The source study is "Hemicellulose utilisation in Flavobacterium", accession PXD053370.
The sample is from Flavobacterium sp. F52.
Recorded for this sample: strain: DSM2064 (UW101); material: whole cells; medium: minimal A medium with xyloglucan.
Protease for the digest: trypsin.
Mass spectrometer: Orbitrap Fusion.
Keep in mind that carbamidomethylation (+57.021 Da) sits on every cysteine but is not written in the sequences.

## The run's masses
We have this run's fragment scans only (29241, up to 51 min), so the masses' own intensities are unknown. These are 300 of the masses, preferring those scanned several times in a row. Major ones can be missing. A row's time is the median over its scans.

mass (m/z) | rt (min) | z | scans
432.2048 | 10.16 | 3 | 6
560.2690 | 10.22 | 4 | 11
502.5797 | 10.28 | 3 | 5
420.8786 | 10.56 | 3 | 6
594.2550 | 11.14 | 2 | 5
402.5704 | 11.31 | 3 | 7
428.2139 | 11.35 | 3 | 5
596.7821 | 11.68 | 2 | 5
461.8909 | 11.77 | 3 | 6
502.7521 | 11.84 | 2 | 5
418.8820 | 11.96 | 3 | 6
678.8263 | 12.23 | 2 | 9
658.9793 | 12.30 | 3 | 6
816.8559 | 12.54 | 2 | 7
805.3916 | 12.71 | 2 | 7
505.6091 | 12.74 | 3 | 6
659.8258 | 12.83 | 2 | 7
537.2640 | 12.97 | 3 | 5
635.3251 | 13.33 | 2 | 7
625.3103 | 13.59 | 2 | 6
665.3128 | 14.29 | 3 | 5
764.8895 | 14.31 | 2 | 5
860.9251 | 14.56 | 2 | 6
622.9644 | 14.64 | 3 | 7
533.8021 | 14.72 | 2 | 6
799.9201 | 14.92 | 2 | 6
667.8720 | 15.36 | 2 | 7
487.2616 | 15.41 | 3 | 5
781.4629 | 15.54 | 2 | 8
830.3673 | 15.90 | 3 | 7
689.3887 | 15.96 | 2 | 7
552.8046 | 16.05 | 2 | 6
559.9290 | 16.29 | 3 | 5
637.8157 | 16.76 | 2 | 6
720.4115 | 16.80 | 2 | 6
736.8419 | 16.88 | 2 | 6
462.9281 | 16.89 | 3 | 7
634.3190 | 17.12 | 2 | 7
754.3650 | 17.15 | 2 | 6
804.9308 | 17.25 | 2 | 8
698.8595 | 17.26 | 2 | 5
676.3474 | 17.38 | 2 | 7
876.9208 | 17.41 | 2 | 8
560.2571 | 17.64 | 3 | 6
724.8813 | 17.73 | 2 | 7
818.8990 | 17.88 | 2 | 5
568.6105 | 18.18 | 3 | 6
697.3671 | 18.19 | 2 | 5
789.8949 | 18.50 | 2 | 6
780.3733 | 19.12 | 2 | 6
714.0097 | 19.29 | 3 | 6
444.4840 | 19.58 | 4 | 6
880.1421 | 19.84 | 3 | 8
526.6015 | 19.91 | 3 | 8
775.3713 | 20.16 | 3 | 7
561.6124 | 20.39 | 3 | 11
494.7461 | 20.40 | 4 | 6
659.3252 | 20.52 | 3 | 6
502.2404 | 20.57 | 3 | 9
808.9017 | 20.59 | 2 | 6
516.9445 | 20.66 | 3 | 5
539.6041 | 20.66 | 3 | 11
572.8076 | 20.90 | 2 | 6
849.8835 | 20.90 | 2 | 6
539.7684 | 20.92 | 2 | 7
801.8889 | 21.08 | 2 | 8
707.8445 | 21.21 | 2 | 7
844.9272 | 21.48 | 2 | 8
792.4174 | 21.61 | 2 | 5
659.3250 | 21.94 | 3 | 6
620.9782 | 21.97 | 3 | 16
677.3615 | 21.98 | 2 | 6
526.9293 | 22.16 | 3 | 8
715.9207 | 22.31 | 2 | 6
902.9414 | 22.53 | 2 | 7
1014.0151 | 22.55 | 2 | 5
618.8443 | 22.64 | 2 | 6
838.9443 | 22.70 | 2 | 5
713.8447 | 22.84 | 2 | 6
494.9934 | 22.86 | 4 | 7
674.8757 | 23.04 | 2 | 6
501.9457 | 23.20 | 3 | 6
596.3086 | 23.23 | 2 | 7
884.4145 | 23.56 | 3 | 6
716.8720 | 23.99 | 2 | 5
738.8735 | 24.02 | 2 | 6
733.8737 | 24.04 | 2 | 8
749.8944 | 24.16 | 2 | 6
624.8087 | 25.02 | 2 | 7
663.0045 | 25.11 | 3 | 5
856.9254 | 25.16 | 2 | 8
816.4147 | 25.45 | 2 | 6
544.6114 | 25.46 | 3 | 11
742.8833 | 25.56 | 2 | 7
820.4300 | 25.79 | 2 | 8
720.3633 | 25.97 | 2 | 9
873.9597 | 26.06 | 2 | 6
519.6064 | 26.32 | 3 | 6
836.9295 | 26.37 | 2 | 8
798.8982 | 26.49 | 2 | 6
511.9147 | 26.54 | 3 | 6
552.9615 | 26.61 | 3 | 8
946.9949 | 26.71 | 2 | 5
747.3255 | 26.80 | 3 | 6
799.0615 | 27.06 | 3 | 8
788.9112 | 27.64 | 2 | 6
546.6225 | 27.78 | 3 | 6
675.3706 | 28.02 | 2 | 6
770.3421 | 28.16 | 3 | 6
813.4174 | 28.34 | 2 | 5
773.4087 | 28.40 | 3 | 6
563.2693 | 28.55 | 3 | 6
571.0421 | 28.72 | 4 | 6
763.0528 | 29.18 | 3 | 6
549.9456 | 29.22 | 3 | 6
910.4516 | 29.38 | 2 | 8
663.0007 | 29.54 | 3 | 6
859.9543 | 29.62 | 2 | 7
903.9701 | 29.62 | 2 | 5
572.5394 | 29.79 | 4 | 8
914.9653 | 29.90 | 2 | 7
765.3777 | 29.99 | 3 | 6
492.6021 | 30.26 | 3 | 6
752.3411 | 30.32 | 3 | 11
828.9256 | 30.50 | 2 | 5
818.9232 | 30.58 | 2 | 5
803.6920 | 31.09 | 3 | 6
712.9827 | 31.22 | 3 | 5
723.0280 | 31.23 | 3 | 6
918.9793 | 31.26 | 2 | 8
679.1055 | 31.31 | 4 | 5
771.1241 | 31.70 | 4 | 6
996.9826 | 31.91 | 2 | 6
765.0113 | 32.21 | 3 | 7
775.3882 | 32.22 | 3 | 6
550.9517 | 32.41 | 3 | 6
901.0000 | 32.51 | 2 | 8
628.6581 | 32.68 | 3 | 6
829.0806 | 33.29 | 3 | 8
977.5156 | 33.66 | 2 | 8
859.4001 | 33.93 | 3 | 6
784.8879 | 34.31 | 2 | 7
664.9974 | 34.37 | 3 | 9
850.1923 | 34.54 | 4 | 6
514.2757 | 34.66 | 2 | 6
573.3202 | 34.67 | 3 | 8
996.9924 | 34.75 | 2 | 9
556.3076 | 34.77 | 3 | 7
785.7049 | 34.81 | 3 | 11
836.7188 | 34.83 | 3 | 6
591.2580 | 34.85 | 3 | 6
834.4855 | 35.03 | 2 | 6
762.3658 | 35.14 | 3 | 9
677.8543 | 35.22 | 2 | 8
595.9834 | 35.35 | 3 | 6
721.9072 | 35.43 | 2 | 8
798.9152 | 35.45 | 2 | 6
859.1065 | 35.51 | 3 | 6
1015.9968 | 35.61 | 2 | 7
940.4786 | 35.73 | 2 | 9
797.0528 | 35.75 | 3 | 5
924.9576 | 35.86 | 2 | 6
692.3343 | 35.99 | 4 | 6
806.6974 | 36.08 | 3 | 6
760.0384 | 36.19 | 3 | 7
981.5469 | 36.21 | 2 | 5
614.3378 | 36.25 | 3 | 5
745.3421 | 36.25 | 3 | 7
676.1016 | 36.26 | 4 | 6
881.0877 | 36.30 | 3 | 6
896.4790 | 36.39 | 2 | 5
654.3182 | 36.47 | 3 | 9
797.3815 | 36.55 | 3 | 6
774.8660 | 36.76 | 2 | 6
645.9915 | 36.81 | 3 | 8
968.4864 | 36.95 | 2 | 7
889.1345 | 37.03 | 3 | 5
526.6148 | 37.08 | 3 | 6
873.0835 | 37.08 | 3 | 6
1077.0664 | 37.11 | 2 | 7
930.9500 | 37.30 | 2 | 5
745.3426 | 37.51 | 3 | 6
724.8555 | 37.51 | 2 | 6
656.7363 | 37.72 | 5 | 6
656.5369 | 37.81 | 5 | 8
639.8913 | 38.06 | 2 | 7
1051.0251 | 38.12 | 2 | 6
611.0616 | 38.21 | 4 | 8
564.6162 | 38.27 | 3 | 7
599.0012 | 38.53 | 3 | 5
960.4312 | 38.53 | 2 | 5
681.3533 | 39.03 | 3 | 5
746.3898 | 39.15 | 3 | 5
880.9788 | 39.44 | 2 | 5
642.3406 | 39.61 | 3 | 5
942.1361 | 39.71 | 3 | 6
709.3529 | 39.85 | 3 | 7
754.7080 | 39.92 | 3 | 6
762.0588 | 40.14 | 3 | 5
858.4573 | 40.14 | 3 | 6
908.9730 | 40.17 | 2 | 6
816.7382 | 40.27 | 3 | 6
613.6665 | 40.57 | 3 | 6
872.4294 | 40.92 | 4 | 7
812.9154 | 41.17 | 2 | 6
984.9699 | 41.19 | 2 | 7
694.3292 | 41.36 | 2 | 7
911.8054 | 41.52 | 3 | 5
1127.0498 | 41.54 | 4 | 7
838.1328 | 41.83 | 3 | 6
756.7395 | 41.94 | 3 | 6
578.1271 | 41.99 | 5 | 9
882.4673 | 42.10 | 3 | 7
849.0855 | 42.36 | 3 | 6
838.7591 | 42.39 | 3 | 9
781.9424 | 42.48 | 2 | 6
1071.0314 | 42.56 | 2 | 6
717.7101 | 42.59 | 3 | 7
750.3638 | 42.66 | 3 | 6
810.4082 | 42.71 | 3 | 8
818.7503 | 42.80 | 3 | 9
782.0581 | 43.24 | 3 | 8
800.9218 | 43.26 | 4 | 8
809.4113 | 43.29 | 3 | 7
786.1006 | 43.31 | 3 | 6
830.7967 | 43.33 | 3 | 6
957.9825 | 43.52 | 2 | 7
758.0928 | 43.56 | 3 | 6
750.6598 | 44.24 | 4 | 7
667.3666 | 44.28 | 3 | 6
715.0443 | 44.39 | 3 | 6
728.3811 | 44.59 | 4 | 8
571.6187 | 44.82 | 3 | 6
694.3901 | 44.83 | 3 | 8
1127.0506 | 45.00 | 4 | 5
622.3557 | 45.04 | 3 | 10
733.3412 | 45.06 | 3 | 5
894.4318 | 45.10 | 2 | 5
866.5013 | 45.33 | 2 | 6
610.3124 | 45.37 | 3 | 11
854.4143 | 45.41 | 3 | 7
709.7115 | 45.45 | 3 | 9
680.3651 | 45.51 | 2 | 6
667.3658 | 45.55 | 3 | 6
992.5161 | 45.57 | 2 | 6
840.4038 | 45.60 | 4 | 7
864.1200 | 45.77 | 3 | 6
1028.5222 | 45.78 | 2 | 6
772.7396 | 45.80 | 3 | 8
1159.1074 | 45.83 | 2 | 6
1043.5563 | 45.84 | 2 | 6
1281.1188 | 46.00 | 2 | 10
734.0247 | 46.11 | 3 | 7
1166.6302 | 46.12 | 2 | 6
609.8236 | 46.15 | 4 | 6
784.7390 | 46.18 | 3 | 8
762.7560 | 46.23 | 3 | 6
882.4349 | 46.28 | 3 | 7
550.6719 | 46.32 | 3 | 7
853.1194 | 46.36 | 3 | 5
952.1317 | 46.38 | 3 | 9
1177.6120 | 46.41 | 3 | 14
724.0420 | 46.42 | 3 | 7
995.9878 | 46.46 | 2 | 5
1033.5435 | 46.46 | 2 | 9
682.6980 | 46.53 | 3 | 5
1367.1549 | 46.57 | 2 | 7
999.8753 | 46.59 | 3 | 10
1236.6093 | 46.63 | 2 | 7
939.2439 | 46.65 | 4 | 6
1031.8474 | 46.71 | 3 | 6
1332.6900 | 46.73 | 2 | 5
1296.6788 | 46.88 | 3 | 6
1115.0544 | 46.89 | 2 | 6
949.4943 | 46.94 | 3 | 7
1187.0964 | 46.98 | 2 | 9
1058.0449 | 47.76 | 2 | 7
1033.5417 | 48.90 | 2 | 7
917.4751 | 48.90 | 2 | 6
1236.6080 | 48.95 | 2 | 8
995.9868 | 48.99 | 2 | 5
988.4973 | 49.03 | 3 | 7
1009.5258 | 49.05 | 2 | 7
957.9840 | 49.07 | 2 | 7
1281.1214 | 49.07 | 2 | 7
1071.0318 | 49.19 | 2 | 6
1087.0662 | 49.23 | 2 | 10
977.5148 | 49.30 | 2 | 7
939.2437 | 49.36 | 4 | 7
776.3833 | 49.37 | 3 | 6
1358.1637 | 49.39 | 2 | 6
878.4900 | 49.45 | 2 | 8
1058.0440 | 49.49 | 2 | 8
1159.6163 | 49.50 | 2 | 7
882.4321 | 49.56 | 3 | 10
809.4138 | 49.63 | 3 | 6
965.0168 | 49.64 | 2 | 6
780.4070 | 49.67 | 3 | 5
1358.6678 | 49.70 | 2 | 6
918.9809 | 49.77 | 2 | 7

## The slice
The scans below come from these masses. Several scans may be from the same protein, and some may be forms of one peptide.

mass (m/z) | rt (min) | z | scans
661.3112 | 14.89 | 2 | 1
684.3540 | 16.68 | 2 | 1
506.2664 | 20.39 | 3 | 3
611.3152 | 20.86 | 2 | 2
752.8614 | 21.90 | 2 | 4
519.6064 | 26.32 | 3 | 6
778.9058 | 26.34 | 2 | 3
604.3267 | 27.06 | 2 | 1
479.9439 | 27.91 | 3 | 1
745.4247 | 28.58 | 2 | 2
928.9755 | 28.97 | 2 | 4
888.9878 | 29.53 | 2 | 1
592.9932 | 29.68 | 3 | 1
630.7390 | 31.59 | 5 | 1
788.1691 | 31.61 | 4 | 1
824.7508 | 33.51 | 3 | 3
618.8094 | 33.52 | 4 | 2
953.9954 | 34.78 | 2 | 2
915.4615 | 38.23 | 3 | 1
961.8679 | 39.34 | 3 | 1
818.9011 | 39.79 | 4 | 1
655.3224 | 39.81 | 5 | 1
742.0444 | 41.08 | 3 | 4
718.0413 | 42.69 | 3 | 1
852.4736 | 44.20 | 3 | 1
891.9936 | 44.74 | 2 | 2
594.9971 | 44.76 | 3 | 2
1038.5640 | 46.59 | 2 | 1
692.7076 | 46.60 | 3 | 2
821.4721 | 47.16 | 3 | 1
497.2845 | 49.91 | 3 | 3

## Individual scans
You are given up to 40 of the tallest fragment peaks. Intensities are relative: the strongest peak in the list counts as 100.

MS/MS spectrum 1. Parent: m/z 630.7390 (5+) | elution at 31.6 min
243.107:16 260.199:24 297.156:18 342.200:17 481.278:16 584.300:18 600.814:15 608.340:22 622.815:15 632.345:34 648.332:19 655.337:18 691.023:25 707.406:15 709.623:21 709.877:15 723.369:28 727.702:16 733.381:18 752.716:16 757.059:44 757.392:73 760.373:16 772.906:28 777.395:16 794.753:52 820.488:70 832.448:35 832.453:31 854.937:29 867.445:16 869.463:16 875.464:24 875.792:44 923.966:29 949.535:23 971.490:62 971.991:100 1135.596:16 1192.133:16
Suggested sequence: ALNQVEIIAQKPHYVGSTNHELVANYLK
Confidence in the match: confident
Explained peaks: {"y17 2+ isotope": 971.991, "y20 3+ isotope": 757.392, "y7": 820.488, "y17 2+": 971.490, "y21 3+": 794.753, "y23 3+ isotope": 875.792, "y20 3+": 757.059, "y22 3+": 832.453, "y13 2+": 723.369, "y14 2+": 772.906, "y23 3+": 875.464, "y2": 260.199, "y8": 949.535, "y5": 608.340, "b6": 655.337, "y19 3+": 733.381, "internal VEI": 342.200, "internal NQ": 243.107, "b21 3+": 777.395, "y6": 707.406, "y10 2+": 600.814}

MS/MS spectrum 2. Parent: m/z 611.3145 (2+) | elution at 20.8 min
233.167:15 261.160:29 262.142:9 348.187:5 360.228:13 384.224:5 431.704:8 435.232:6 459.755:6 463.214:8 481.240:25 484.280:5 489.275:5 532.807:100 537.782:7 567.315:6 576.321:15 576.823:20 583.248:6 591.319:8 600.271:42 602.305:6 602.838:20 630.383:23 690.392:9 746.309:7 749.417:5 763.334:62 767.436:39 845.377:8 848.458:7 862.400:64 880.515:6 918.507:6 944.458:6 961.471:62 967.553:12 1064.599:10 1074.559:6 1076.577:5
Suggested sequence: FLVVYHDSNK
Confidence in the match: confident
Explained peaks: {"y7": 862.400, "b8": 961.471, "y6": 763.334, "y5": 600.271, "b2": 261.160, "b8 2+": 481.240, "a2": 233.167, "b3": 360.228, "y4": 463.214, "y7 2+": 431.704, "y7-NH3": 845.377, "y9 2+": 537.782, "y6-NH3": 746.309, "y5-NH3": 583.248, "prec-H2O 2+": 602.305, "y9": 1074.559, "y8-NH3": 944.458, "y3": 348.187}
Probable second peptide in the scan: ASPSLHGVVLDK (2+, m/z 611.84): y2 262.142, y6 630.383, y7 767.436, b9 848.458, y9 967.553, b11 1076.577

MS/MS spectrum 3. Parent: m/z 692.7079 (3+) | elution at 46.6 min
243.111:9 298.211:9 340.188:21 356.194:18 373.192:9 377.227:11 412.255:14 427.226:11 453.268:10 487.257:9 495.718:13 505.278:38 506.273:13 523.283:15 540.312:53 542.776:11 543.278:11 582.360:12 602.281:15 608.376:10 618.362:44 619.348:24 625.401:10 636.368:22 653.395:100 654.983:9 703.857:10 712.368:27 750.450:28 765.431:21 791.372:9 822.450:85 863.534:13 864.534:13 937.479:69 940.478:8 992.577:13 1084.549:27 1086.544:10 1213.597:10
Suggested sequence: ALINQLPLEFDGFIQMVK
Confidence in the match: confident
Explained peaks: {"b6": 653.395, "y7": 822.450, "y8": 937.479, "b5": 540.312, "y5": 618.362, "y4": 505.278, "b7": 750.450, "y12 2+": 712.368, "y9": 1084.549, "b6-NH3": 636.368, "y6": 765.431, "internal PLE": 340.188, "internal INQ": 356.194, "b5-NH3": 523.283, "internal PLEFD": 602.281, "b4": 412.255, "b8 isotope": 864.534, "b9": 992.577, "b8": 863.534, "y9 2+ isotope": 543.278, "y9 2+": 542.776, "y12-NH3 2+": 703.857, "a6": 625.401, "internal LPLE": 453.268, "y10": 1213.597, "internal NQ": 243.111, "b3": 298.211, "internal IQM": 373.192, "internal PLEF": 487.257}

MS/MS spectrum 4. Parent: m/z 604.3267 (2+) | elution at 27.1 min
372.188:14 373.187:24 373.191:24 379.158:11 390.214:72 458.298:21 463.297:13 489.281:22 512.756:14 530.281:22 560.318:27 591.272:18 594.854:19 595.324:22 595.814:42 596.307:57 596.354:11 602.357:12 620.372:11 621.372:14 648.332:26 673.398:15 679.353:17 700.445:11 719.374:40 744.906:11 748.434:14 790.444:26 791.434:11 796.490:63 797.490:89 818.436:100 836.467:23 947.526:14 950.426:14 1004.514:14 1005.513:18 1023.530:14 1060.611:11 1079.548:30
Suggested sequence: KGADYIAVWGK
Confidence in the match: confident
Explained peaks: {"b8": 818.436, "y3": 390.214, "prec-NH3 2+": 595.814, "b7": 719.374, "y10": 1079.548, "y5": 560.318, "a8": 790.444, "b6": 648.332, "y3-NH3": 373.187, "y7": 836.467, "prec-H2O 2+": 595.324, "y4": 489.281, "y9-NH3": 1005.513, "y6": 673.398, "b4": 372.188, "b9": 1004.514}

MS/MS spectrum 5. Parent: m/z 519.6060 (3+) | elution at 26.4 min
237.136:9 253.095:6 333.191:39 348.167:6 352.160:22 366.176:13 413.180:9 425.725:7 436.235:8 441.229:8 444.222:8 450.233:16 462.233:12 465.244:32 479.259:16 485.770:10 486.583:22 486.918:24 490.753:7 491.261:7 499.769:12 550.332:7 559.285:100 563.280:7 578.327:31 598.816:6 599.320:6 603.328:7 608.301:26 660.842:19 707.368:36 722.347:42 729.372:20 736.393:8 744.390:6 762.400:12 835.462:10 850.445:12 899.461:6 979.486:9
Suggested sequence: VHDLLEKYPEWK
Confidence in the match: confident
Explained peaks: {"y4": 559.285, "y5": 722.347, "y2": 333.191, "b6": 707.368, "b4": 465.244, "b5": 578.327, "y11 3+ isotope": 486.918, "y11 3+": 486.583, "b3": 352.160, "y11 2+": 729.372, "y10 2+": 660.842, "internal HDLL": 479.259, "internal HDL": 366.176, "y6": 850.445, "b8 2+": 499.769, "y3": 462.233, "b7": 835.462, "y7": 979.486, "b2": 237.136, "internal PEW": 413.180, "y3-H2O": 444.222, "a5": 550.332, "y6 2+": 425.725, "y9 2+": 603.328}

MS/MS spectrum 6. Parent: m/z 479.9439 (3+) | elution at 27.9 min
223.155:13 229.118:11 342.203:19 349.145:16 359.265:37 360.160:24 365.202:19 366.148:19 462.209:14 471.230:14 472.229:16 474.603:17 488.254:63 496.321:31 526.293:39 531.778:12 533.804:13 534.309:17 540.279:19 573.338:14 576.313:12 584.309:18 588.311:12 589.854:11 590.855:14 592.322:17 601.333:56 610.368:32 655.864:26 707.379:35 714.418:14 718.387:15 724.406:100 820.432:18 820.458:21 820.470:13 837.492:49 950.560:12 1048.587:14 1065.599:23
Suggested sequence: KMIDILNNHIVK
Confidence in the match: confident
Explained peaks: {"y6": 724.406, "b4": 488.254, "b5": 601.333, "y7": 837.492, "y3": 359.265, "y6-NH3": 707.379, "y5": 610.368, "y4": 496.321, "internal MID": 360.160, "y9": 1065.599, "internal NNH": 366.148, "internal IDI": 342.203, "b9 2+": 540.279, "b5-NH3": 584.309, "a5": 573.338, "y9-NH3": 1048.587, "b4-NH3": 471.230, "b6": 714.418, "y7-NH3": 820.470, "b9-NH3 2+": 531.778, "b10-NH3 2+": 588.311, "y8": 950.560, "internal ID": 229.118, "y10 2+": 589.854}

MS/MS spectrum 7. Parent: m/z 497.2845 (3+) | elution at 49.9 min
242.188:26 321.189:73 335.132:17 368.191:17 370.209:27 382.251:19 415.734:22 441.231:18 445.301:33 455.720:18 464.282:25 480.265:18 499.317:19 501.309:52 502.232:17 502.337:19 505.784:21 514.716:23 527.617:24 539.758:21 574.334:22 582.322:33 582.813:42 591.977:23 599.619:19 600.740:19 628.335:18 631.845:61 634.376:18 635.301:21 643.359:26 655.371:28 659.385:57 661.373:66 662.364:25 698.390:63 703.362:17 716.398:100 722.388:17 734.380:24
Suggested sequence: LKGFGASIGGTGLVGR
Confidence in the match: probable
Explained peaks: {"y8": 716.398, "y7-H2O 2+": 321.189, "b7": 661.373, "y8-H2O": 698.390, "y7": 659.385, "y5": 501.309, "b7-H2O": 643.359, "b2": 242.188, "b6": 574.334}

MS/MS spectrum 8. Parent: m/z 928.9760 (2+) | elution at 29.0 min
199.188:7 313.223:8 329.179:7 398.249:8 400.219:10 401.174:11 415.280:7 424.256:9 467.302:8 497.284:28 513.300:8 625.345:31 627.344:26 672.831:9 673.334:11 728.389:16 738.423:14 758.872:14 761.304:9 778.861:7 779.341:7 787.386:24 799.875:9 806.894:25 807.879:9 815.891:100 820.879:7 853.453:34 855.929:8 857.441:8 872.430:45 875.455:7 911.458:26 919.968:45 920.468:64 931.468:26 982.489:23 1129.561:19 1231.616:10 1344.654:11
Suggested sequence: IIGGTANTFEDIQNHVK
Confidence in the match: confident
Explained peaks: {"y15 2+": 815.891, "prec-NH3 2+": 920.468, "y16 2+": 872.430, "prec-H2O 2+": 919.968, "y7": 853.453, "y5": 625.345, "y4": 497.284, "b7": 627.344, "y15-H2O 2+": 806.894, "y14 2+": 787.386, "y8": 982.489, "y9": 1129.561, "b8": 728.389, "y6": 738.423, "y13 2+": 758.872, "y11": 1344.654, "y11 2+ isotope": 673.334, "b5-H2O": 424.256, "y11 2+": 672.831, "b6": 513.300, "b16 2+": 855.929, "b9-H2O": 857.441, "b9": 875.455, "internal IGGT": 329.179, "y14-NH3 2+": 778.861}

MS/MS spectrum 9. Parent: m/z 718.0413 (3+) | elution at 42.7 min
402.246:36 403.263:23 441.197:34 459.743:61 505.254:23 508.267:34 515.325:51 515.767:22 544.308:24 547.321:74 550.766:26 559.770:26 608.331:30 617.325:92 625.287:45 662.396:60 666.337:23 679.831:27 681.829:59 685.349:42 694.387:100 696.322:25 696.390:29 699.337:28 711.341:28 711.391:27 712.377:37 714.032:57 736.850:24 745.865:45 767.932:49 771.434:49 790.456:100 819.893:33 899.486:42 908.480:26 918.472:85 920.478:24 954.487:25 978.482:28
Suggested sequence: no peptide assigned

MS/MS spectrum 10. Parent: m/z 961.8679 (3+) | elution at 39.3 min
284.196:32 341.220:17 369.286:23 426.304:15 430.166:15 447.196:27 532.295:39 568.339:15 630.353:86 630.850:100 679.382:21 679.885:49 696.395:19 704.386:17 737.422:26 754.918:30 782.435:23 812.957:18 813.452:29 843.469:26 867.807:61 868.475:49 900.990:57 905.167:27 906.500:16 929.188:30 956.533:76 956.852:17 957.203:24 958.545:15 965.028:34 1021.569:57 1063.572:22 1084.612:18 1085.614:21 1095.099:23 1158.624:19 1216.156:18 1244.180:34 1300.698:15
Suggested sequence: VAIIGNQFIQPGSTVVPVPYVADKDKK
Confidence in the match: probable
Explained peaks: {"y11 2+ isotope": 630.850, "y11 2+": 630.353, "y12 2+": 679.885, "y9 2+": 532.295, "y23 2+": 1244.180, "b3": 284.196, "internal GNQF": 447.196, "y25 3+": 905.167, "b8": 843.469, "y9": 1063.572, "b7-NH3": 679.382, "y20-H2O 2+": 1085.614, "y21 2+": 1158.624, "b7": 696.395, "b10": 1084.612, "y6": 704.386, "b6": 568.339, "y24 2+": 1300.698}

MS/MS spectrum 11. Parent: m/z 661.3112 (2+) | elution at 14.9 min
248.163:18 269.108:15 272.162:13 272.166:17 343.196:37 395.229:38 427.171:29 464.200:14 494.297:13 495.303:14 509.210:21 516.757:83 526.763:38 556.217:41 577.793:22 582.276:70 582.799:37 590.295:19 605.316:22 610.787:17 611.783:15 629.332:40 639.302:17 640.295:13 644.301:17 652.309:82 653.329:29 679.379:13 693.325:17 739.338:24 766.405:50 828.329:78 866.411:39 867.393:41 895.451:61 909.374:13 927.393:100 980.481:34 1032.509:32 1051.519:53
Suggested sequence: TGMHESNAVFTK
Confidence in the match: confident
Explained peaks: {"b9": 927.393, "y9 2+": 516.757, "prec-H2O 2+": 652.309, "b8": 828.329, "y10 2+": 582.276, "y8": 895.451, "y7": 766.405, "b5": 556.217, "y3": 395.229, "y9": 1032.509, "b4": 427.171, "y2": 248.163, "y11 2+": 610.787, "internal MH": 269.108, "b9 2+": 464.200, "y6": 679.379, "y4": 494.297, "b9-H2O": 909.374}

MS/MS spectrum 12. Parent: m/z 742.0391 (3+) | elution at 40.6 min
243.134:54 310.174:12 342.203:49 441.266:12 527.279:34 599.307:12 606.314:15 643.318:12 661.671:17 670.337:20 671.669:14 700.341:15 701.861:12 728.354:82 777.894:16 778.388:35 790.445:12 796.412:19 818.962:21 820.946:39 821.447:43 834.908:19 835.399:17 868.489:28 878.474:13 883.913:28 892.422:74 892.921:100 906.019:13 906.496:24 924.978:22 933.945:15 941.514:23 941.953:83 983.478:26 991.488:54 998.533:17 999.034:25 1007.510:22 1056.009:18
Suggested sequence: IEVVDNVGNSTIFETHFFR
Confidence in the match: confident
Explained peaks: {"y15 2+ isotope": 892.921, "y16 2+": 941.953, "y12 2+": 728.354, "y15 2+": 892.422, "b2": 243.134, "y17 2+": 991.488, "b3": 342.203, "y15-NH3 2+": 883.913, "y7": 983.478, "b6": 670.337, "y14 2+": 834.908, "y18 2+": 1056.009, "y13 2+": 777.894, "y4": 606.314, "b4": 441.266, "y9 2+": 599.307}

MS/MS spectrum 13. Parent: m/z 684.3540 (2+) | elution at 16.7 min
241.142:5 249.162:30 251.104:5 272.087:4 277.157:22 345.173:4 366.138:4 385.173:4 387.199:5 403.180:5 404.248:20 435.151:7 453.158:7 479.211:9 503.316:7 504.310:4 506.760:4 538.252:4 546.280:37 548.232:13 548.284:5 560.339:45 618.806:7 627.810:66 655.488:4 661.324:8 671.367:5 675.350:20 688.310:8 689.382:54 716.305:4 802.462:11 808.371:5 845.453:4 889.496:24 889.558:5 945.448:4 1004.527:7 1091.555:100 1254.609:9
Suggested sequence: IYSDSIEGVKEK
Confidence in the match: confident
Explained peaks: {"y10": 1091.555, "y11 2+": 627.810, "y6": 689.382, "y5": 560.339, "y10 2+": 546.280, "a2": 249.162, "y8": 889.496, "b2": 277.157, "prec-H2O 2+": 675.350, "y3": 404.248, "b5-H2O": 548.232, "y7": 802.462, "b4": 479.211, "y11": 1254.609, "b6-H2O": 661.324, "y9": 1004.527, "internal YSDS": 453.158, "y11-H2O 2+": 618.806, "y4": 503.316, "b7": 808.371, "internal SDSI": 403.180, "y6-H2O": 671.367}

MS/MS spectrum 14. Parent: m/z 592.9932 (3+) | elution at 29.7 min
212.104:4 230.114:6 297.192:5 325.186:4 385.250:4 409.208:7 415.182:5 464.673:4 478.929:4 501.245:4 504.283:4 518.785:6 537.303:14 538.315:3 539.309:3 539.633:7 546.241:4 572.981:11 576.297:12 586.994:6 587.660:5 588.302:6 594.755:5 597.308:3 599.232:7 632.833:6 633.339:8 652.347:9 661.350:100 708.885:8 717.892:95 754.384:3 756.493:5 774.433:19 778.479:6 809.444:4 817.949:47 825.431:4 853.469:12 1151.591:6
Suggested sequence: AASIIGIDEEKIKFDK
Confidence in the match: confident
Explained peaks: {"y11 2+": 661.350, "y12 2+": 717.892, "y14 2+": 817.949, "y13 2+": 774.433, "y4": 537.303, "y9 2+": 576.297, "y15 2+": 853.469, "y11-H2O 2+": 652.347, "y12-H2O 2+": 708.885, "y3": 409.208, "y8 2+": 518.785, "y9": 1151.591, "b3": 230.114, "y6": 778.479, "prec-H2O 3+": 586.994, "internal GIDE": 415.182, "b3-H2O": 212.104, "y14-NH3 2+": 809.444, "internal IKFD": 504.283, "b4-H2O": 325.186}

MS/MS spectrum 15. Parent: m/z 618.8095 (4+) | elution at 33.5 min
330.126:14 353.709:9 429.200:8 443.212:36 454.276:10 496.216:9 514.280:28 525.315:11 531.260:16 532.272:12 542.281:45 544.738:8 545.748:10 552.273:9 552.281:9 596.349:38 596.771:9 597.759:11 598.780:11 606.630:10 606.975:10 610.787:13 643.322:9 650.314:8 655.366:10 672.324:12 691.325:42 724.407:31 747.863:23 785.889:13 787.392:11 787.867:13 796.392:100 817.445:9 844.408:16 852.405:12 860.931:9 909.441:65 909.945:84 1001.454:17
Suggested sequence: LVDDVIPEPLGGAHYDRETTFK
Confidence in the match: probable
Explained peaks: {"y14 2+": 796.392, "y16 2+ isotope": 909.945, "y16 2+": 909.441, "b5": 542.281, "y12 2+": 691.325, "b4": 443.212, "y13 2+": 747.863, "y14 3+": 531.260, "internal VDD": 330.126, "y15-NH3 2+": 852.405, "y9 2+": 598.780, "y14-H2O 2+": 787.392, "y16 3+": 606.630, "b6": 655.366, "internal VDDV": 429.200}

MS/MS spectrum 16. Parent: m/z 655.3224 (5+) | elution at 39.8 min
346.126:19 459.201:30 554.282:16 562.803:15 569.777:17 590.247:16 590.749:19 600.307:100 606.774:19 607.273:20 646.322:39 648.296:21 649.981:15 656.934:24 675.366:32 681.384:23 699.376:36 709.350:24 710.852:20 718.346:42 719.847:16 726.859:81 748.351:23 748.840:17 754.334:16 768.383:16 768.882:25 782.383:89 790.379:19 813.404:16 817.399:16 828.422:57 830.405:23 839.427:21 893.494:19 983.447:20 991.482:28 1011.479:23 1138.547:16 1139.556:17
Suggested sequence: KLPNVELMHNDSGQITDEIFYEVSAGHTK
Confidence in the match: probable
Explained peaks: {"y6": 600.307, "b14 2+": 782.383, "y8": 828.422, "b13 2+": 718.346, "b11 2+": 646.322, "y7": 699.376, "y9": 991.482, "b13-H2O 2+": 709.350, "y13 2+": 748.351, "b18 2+": 1011.479, "b6": 681.384, "b15-NH3 2+": 830.405, "y10 isotope": 1139.556, "y10 2+": 569.777, "y10": 1138.547}

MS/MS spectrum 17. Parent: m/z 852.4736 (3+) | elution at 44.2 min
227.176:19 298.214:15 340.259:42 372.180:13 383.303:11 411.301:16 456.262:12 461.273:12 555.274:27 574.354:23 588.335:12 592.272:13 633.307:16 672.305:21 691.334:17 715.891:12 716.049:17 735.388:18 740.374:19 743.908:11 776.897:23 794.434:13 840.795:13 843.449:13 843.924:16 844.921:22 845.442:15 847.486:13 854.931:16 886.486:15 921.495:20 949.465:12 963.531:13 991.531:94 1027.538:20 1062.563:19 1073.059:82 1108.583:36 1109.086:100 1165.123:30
Suggested sequence: ILLAYGGGSIFKN(+0.98)GIYDQVITALK
Confidence in the match: possible
Explained peaks: {"y19 2+": 991.531, "y20 2+": 1073.059, "b3": 340.259, "y21 2+": 1108.583, "y22 2+": 1165.123, "b5": 574.354, "b2": 227.176, "b20 2+": 1062.563, "b4": 411.301, "internal LLA": 298.214, "internal LLAY": 461.273, "a4": 383.303}

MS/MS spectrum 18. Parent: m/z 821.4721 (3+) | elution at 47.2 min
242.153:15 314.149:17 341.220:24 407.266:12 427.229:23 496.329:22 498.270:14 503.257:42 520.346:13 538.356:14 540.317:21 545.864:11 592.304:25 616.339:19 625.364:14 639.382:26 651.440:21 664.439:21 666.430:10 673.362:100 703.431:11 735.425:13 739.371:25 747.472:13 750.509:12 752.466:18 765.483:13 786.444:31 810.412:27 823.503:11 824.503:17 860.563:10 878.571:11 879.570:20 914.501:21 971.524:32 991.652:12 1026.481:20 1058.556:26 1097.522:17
Suggested sequence: LQVPIITIIVGEGASGGALGIGVGDR
Confidence in the match: confident
Explained peaks: {"y7": 673.362, "y5": 503.257, "y11": 971.524, "y8": 786.444, "y12": 1058.556, "b3": 341.220, "y10": 914.501, "internal PIITII": 651.440, "b6": 664.439, "y6": 616.339, "b2": 242.153, "internal PIITI": 538.356, "b7": 765.483, "b7-H2O": 747.472, "b9": 991.652, "b8": 878.571, "b8-H2O": 860.563}
Probable second peptide in the scan: NAQLLVLAINQALASEAFSTAGTR (3+, m/z 820.44): b4 427.229, y6 592.304, b6 639.382, y7 739.371, b7 752.466, y8 810.412, b8 823.503, y10 1026.481, y11 1097.522

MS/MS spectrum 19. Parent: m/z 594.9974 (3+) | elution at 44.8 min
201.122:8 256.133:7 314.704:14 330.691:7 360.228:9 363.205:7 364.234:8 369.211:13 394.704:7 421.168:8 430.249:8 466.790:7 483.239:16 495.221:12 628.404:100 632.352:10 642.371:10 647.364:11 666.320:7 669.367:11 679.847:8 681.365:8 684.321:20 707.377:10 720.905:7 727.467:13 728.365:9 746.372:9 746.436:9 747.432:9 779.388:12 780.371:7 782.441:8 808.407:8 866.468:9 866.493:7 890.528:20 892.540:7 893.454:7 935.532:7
Suggested sequence: IVFSPYWYVPASIIK
Confidence in the match: probable
Explained peaks: {"y6": 628.404, "y8": 890.528, "y6 2+": 314.704, "internal PASI": 369.211, "y7": 727.467, "internal FSPY": 495.221, "b6": 707.377, "b3": 360.228, "y7 2+": 364.234, "b7": 893.454}

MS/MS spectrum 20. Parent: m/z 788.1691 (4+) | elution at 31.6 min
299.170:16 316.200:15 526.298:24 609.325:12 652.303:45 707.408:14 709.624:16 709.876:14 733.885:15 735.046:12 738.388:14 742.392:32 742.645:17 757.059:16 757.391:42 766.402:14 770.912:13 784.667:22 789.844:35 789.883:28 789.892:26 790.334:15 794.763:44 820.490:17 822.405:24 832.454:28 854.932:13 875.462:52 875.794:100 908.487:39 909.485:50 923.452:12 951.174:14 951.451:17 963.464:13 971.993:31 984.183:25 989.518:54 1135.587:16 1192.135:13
The same neutral mass as scan 1, in a different charge state and at about the same time. The peaks in common include that scan's y6, y7, y20 3+, y21 3+, y22 3+ and y23 3+.
Suggested sequence: ALNQVEIIAQKPHYVGSTNHELVANYLK
Confidence in the match: probable
Explained peaks: {"y23 3+ isotope": 875.794, "y23 3+": 875.462, "y21 3+": 794.763, "y20 3+ isotope": 757.391, "y24 3+": 908.487, "y22 3+": 832.454, "b5": 526.298, "y7": 820.490, "b3": 299.170, "y20 3+": 757.059, "y6": 707.408, "y25 3+": 951.174}

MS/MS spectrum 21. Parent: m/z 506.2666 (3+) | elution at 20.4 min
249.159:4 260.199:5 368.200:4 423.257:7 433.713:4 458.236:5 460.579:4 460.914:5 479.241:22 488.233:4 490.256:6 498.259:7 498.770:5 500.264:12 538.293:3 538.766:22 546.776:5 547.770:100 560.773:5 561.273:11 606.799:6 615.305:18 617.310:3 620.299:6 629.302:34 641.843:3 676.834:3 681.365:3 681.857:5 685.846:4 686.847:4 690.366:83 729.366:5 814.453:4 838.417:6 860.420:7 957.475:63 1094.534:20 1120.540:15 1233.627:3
Suggested sequence: HPNRPYTLDYIK
Confidence in the match: confident
Explained peaks: {"b9 2+": 547.770, "y11 2+": 690.366, "b10 2+": 629.302, "b9-H2O 2+": 538.766, "b9": 1094.534, "prec-H2O 3+": 500.264, "y3": 423.257, "y8-NH3 2+": 498.259, "b10-H2O 2+": 620.299, "b8 2+": 490.256, "y2": 260.199, "y11 3+ isotope": 460.914, "y7 2+": 458.236, "internal PNRPYT": 729.366, "y11-NH3 2+": 681.857, "b7 2+": 433.713, "y11 3+": 460.579, "b4-NH3": 488.233, "b11 2+": 685.846, "y6-NH3 2+": 368.200, "y11-H2O 2+": 681.365, "y10 2+": 641.843, "b11-H2O 2+": 676.834, "y4": 538.293}

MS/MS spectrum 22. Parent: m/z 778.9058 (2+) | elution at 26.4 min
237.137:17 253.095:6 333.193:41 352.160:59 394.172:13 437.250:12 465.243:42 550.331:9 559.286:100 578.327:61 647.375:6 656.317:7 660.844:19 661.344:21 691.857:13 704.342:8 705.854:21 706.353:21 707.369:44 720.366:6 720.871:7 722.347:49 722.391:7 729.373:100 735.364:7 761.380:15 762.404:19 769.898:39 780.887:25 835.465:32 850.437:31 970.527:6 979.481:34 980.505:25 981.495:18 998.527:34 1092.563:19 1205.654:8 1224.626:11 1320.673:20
The same neutral mass as scan 5, at another charge and at about the same time. The peaks in common include scan 5's b7, y2, y4, y5, y6, y7, y10 2+ and y11 2+.
Suggested sequence: VHDLLEKYPEWK
Confidence in the match: confident
Explained peaks: {"y4": 559.286, "y11 2+": 729.373, "b5": 578.327, "b3": 352.160, "y5": 722.347, "b6": 707.369, "b4": 465.243, "y2": 333.193, "prec-H2O 2+": 769.898, "b8": 998.527, "y7": 979.481, "b7": 835.465, "y6": 850.437, "b8-H2O": 980.505, "b11 2+": 705.854, "b11 2+ isotope": 706.353, "y10 2+ isotope": 661.344, "y10": 1320.673, "y10 2+": 660.844, "y8": 1092.563, "b8-NH3": 981.495, "b2": 237.137, "a4": 437.250, "b10": 1224.626, "a5": 550.331, "y9": 1205.654, "y5-H2O": 704.342, "y11-H2O 2+ isotope": 720.871, "y11-H2O 2+": 720.366, "a8": 970.527}

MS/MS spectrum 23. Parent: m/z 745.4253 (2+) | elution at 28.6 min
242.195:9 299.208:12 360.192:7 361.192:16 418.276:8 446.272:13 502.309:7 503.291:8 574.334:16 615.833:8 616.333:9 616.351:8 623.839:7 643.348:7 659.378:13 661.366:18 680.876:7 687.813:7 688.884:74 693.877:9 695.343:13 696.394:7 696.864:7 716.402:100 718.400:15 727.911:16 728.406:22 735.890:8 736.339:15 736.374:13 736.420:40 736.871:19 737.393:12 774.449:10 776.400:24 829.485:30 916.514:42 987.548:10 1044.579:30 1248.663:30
Same neutral mass as scan 7, at another charge, but 21 min earlier. The peaks in common include that scan's b6, b7, y7 and y8.
Suggested sequence: LKGFGASIGGTGLVGR
Confidence in the match: confident
Explained peaks: {"y8": 716.402, "y15 2+": 688.884, "y10": 916.514, "prec-H2O 2+": 736.420, "y9": 829.485, "y14": 1248.663, "y12": 1044.579, "b7": 661.366, "b6": 574.334, "b4": 446.272, "y7": 659.378, "b3": 299.208, "b8": 774.449, "y11": 987.548, "y14-NH3 2+": 616.333, "y14-H2O 2+": 615.833, "b5": 503.291, "b7-H2O": 643.348}

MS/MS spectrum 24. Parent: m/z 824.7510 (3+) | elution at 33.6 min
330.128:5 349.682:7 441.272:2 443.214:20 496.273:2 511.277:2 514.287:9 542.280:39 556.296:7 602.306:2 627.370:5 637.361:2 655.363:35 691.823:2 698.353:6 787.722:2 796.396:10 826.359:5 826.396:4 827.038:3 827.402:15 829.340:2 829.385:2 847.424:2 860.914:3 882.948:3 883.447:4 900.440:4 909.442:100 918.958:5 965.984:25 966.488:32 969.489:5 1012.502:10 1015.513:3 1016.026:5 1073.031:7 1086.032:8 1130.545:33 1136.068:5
Same neutral mass as scan 15, in a different charge state and at about the same time. The peaks in common include that scan's b4, b5, b6, y14 2+ and y16 2+.
Suggested sequence: LVDDVIPEPLGGAHYDRETTFK
Confidence in the match: probable
Explained peaks: {"y16 2+": 909.442, "b5": 542.280, "b6": 655.363, "y20 2+": 1130.545, "y17 2+ isotope": 966.488, "y17 2+": 965.984, "b4": 443.214, "y14 2+": 796.396, "a5": 514.287, "y19 2+": 1073.031, "internal VDD": 330.128, "a6": 627.370, "y16-H2O 2+": 900.440, "y15 2+": 860.914, "y18 2+": 1015.513, "y4": 496.273}

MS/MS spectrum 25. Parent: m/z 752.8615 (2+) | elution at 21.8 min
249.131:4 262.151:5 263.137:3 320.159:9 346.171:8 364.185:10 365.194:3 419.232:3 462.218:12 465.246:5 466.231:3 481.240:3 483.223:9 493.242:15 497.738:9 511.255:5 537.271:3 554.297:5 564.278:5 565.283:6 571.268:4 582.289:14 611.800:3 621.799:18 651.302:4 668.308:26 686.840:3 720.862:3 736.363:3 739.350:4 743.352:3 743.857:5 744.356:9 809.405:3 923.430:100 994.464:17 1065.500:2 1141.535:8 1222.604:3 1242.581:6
Suggested sequence: YVTFAPSAPGHDSR
Confidence in the match: confident
Explained peaks: {"y9": 923.430, "y6": 668.308, "y12 2+": 621.799, "y10": 994.464, "b4-H2O": 493.242, "b5": 582.289, "y9 2+": 462.218, "b3": 364.185, "internal TFA": 320.159, "prec-NH3 2+": 744.356, "y10 2+": 497.738, "y11": 1141.535, "b3-H2O": 346.171, "y12": 1242.581, "b5-H2O": 564.278, "prec-H2O 2+": 743.857, "b4": 511.255, "y2": 262.151, "a5": 554.297, "y7": 739.350, "b2": 263.137}

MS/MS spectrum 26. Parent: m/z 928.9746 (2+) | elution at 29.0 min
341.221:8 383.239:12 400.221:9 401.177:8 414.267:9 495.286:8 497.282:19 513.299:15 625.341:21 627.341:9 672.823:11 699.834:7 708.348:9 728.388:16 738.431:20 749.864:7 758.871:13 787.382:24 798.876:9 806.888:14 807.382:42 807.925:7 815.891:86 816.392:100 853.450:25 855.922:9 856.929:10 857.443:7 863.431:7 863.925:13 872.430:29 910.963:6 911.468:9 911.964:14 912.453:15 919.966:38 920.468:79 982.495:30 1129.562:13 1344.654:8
Same precursor as scan 8 and at about the same time. Recurring here: that scan's y8, y9, y11, y11 2+, y13 2+, y14 2+, y15 2+ and y16 2+.
Suggested sequence: IIGGTANTFEDIQNHVK
Confidence in the match: confident
Explained peaks: {"y15 2+ isotope": 816.392, "y15 2+": 815.891, "prec-NH3 2+": 920.468, "y15-NH3 2+": 807.382, "prec-H2O 2+": 919.966, "y8": 982.495, "y16 2+": 872.430, "y7": 853.450, "y14 2+": 787.382, "y5": 625.341, "y6": 738.431, "y4": 497.282, "b8": 728.388, "b6": 513.299, "y15-H2O 2+": 806.888, "y9": 1129.562, "y13 2+": 758.871, "y16-NH3 2+": 863.925, "y3": 383.239, "y11 2+": 672.823, "b16 2+": 855.922, "b7": 627.341, "y12 2+": 708.348, "b4": 341.221, "y11": 1344.654, "b6-H2O": 495.286, "y12-NH3 2+": 699.834, "y13-H2O 2+": 749.864, "b9-H2O": 857.443, "y16-H2O 2+": 863.431}

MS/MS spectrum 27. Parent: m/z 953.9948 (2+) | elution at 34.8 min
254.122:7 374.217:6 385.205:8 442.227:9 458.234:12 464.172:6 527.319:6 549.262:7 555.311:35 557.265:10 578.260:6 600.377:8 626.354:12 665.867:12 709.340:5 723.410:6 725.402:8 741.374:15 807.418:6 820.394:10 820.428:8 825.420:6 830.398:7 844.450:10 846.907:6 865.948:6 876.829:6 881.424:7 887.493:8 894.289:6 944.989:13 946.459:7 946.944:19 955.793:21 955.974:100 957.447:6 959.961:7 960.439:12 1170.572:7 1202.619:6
Suggested sequence: GYNELKDLSTADLIAQR
Confidence in the match: probable
Explained peaks: {"prec-H2O 2+": 944.989, "y12 2+": 665.867, "b8-H2O 2+": 458.234, "b7": 820.394, "y8": 887.493, "y5": 600.377, "y3": 374.217, "b4": 464.172, "y11": 1202.619}

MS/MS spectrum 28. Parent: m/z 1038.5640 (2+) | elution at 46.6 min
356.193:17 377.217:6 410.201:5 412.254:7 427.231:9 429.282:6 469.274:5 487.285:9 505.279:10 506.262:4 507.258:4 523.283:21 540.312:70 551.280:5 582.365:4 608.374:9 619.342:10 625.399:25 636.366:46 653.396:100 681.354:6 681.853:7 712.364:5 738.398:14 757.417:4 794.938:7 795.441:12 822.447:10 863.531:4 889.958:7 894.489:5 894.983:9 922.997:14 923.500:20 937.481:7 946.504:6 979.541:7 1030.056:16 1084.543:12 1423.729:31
The same neutral mass as scan 3, at another charge and at about the same time. Shared peaks include that scan's b5, b6, b8, y4, y7, y8, y9 and y12 2+.
Suggested sequence: ALINQLPLEFDGFIQMVK
Confidence in the match: confident
Explained peaks: {"b6": 653.396, "b5": 540.312, "b6-NH3": 636.366, "y12": 1423.729, "a6": 625.399, "b5-NH3": 523.283, "internal INQ": 356.193, "prec-NH3 2+": 1030.056, "y9": 1084.543, "y7": 822.447, "y4": 505.279, "y15 2+": 889.958, "b4": 412.254, "y8": 937.481, "y16 2+": 946.504, "y3": 377.217, "internal LINQ": 469.274, "y12 2+": 712.364, "b8": 863.531}

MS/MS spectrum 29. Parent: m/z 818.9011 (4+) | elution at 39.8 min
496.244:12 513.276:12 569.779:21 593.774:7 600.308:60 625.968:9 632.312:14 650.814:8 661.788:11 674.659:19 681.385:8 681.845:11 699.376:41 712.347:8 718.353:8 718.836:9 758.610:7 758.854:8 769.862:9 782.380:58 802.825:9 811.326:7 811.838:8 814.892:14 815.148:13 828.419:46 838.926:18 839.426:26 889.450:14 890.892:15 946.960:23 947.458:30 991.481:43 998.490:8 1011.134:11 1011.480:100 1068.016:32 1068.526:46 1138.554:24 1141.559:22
Same neutral mass as scan 16, at another charge and at about the same time. The peaks in common include that scan's b14 2+, b18 2+, y6, y7, y8, y9, y10 and y10 2+.
Suggested sequence: KLPNVELMHNDSGQITDEIFYEVSAGHTK
Confidence in the match: confident
Explained peaks: {"b18 2+": 1011.480, "y6": 600.308, "b14 2+": 782.380, "y8": 828.419, "b19 2+ isotope": 1068.526, "y9": 991.481, "y7": 699.376, "b19 2+": 1068.016, "b17 2+ isotope": 947.458, "b15 2+ isotope": 839.426, "y10": 1138.554, "b17 2+": 946.960, "b20 2+": 1141.559, "y10 2+": 569.779, "b18 3+": 674.659, "b15 2+": 838.926, "y17 3+": 632.312, "b16 2+": 889.450, "y5": 513.276, "y9 2+": 496.244, "y27 3+": 1011.134, "y12-H2O 2+": 681.845, "b19 3+": 712.347, "y27 4+ isotope": 758.854, "b13 2+": 718.353, "b6": 681.385, "y27 4+": 758.610}

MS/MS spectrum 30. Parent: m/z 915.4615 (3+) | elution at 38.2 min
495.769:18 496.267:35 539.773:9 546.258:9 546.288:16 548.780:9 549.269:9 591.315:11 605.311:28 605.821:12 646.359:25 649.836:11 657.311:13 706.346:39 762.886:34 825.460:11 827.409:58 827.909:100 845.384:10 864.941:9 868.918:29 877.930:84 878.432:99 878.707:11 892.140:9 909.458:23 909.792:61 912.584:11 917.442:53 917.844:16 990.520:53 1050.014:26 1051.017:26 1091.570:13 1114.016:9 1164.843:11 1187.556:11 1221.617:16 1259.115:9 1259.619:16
Suggested sequence: VKFDGVPHESISDLETPNYENILK
Confidence in the match: probable
Explained peaks: {"b15 2+ isotope": 827.909, "b16 2+ isotope": 878.432, "b16 2+": 877.930, "prec-NH3 3+": 909.792, "b15 2+": 827.409, "y8": 990.520, "b17-H2O 2+": 917.442, "b13 2+": 706.346, "b14 2+": 762.886, "b16-H2O 2+": 868.918, "b11 2+": 605.311, "y18 2+": 1050.014, "b6": 646.359, "prec-H2O 3+": 909.458, "y8 2+": 495.769, "y22 2+ isotope": 1259.619, "y9 2+": 546.288, "y9": 1091.570, "b10-H2O 2+": 539.773, "y22 2+": 1259.115, "b10 2+": 548.780}

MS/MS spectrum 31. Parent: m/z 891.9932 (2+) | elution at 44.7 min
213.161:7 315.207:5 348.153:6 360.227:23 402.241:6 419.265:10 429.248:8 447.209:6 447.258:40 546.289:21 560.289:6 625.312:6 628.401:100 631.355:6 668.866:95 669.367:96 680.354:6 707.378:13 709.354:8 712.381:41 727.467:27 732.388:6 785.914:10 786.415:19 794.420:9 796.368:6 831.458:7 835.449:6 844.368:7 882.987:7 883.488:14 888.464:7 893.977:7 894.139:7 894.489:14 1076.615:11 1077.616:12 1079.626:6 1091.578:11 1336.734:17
The same neutral mass as scan 19, at another charge and at about the same time. Shared peaks include that scan's b3, b6, y6 and y7.
Suggested sequence: IVFSPYWYVPASIIK
Confidence in the match: confident
Explained peaks: {"y6": 628.401, "y11 2+ isotope": 669.367, "y11 2+": 668.866, "y12 2+": 712.381, "b4": 447.258, "y7": 727.467, "b3": 360.227, "y13 2+ isotope": 786.415, "y11": 1336.734, "prec-NH3 2+": 883.488, "b6": 707.378, "y9 isotope": 1077.616, "y9": 1076.615, "y13 2+": 785.914, "a4": 419.265, "b4-H2O": 429.248, "b2": 213.161, "prec-H2O 2+": 882.987, "y14 2+": 835.449, "internal SPY": 348.153}

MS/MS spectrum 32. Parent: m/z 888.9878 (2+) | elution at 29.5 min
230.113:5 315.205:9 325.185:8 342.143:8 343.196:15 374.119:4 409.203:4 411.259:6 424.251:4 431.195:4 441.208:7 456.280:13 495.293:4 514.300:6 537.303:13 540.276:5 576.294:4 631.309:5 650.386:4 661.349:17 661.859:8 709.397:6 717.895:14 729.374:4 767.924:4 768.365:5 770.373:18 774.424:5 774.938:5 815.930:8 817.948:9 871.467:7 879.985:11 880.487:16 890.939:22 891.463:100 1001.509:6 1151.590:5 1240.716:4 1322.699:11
Same neutral mass as scan 14, in a different charge state and at about the same time. Recurring here: that scan's y3, y4, y9, y9 2+, y11 2+, y12 2+, y13 2+ and y14 2+.
Suggested sequence: AASIIGIDEEKIKFDK
Confidence in the match: confident
Explained peaks: {"y11 2+": 661.349, "prec-NH3 2+": 880.487, "b4": 343.196, "y12 2+": 717.895, "y4": 537.303, "b5": 456.280, "prec-H2O 2+": 879.985, "y14 2+": 817.948, "b4-H2O": 325.185, "b15 2+": 815.930, "y9": 1151.590, "b3": 230.113, "y13 2+": 774.424, "y5": 650.386, "y3": 409.203, "b6-H2O": 495.293, "y9 2+": 576.294, "internal DEE": 374.119}

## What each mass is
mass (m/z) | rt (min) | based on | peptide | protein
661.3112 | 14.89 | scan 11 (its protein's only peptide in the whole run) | TGMHESNAVFTK | Photosystem I P700 chlorophyll a apoprotein A2 (A0AAC9CZB0) (rests on one peptide)
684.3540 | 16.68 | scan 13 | IYSDSIEGVKEK | -
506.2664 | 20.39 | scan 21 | HPNRPYTLDYIK | accA
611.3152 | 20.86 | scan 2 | FLVVYHDSNK | -
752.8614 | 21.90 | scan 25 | YVTFAPSAPGHDSR | -
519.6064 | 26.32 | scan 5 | VHDLLEKYPEWK | -
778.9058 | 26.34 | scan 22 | VHDLLEKYPEWK | -
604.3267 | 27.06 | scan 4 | KGADYIAVWGK | -
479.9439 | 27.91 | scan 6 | KMIDILNNHIVK | -
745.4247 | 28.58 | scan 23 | LKGFGASIGGTGLVGR | -
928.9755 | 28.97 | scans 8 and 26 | IIGGTANTFEDIQNHVK | -
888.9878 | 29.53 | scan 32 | AASIIGIDEEKIKFDK | -
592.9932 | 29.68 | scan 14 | AASIIGIDEEKIKFDK | -
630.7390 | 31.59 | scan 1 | ALNQVEIIAQKPHYVGSTNHELVANYLK | Vacuolar membrane protease (A0ABY0LD20)
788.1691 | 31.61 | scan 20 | ALNQVEIIAQKPHYVGSTNHELVANYLK | Vacuolar membrane protease (A0ABY0LD20)
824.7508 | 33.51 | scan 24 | LVDDVIPEPLGGAHYDRETTFK | accA
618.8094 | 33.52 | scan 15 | LVDDVIPEPLGGAHYDRETTFK | accA
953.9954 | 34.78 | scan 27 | GYNELKDLSTADLIAQR | accA
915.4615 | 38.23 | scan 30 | VKFDGVPHESISDLETPNYENILK | -
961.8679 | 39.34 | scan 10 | VAIIGNQFIQPGSTVVPVPYVADKDKK | -
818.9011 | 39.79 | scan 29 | KLPNVELMHNDSGQITDEIFYEVSAGHTK | -
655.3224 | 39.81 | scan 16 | KLPNVELMHNDSGQITDEIFYEVSAGHTK | -
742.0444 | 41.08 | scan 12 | IEVVDNVGNSTIFETHFFR | -
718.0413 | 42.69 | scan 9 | unassigned | -
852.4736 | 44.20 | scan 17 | ILLAYGGGSIFKN(+0.98)GIYDQVITALK (only a guess) | -
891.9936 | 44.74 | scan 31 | IVFSPYWYVPASIIK | -
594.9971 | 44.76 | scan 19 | IVFSPYWYVPASIIK | -
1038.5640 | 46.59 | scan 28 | ALINQLPLEFDGFIQMVK | -
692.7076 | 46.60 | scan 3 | ALINQLPLEFDGFIQMVK | -
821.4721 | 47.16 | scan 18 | LQVPIITIIVGEGASGGALGIGVGDR | accA
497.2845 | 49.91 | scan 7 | LKGFGASIGGTGLVGR | -

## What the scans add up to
- Scans 15, 18, 21, 24 and 27: 4 peptides of Acetyl-coenzyme A carboxylase carboxyl transferase subunit alpha (accA, A0ABY0M121, Flavobacterium anhuiense). These scans cover residues 64-75, 187-212, 259-280 and 289-305 of its 317 residues.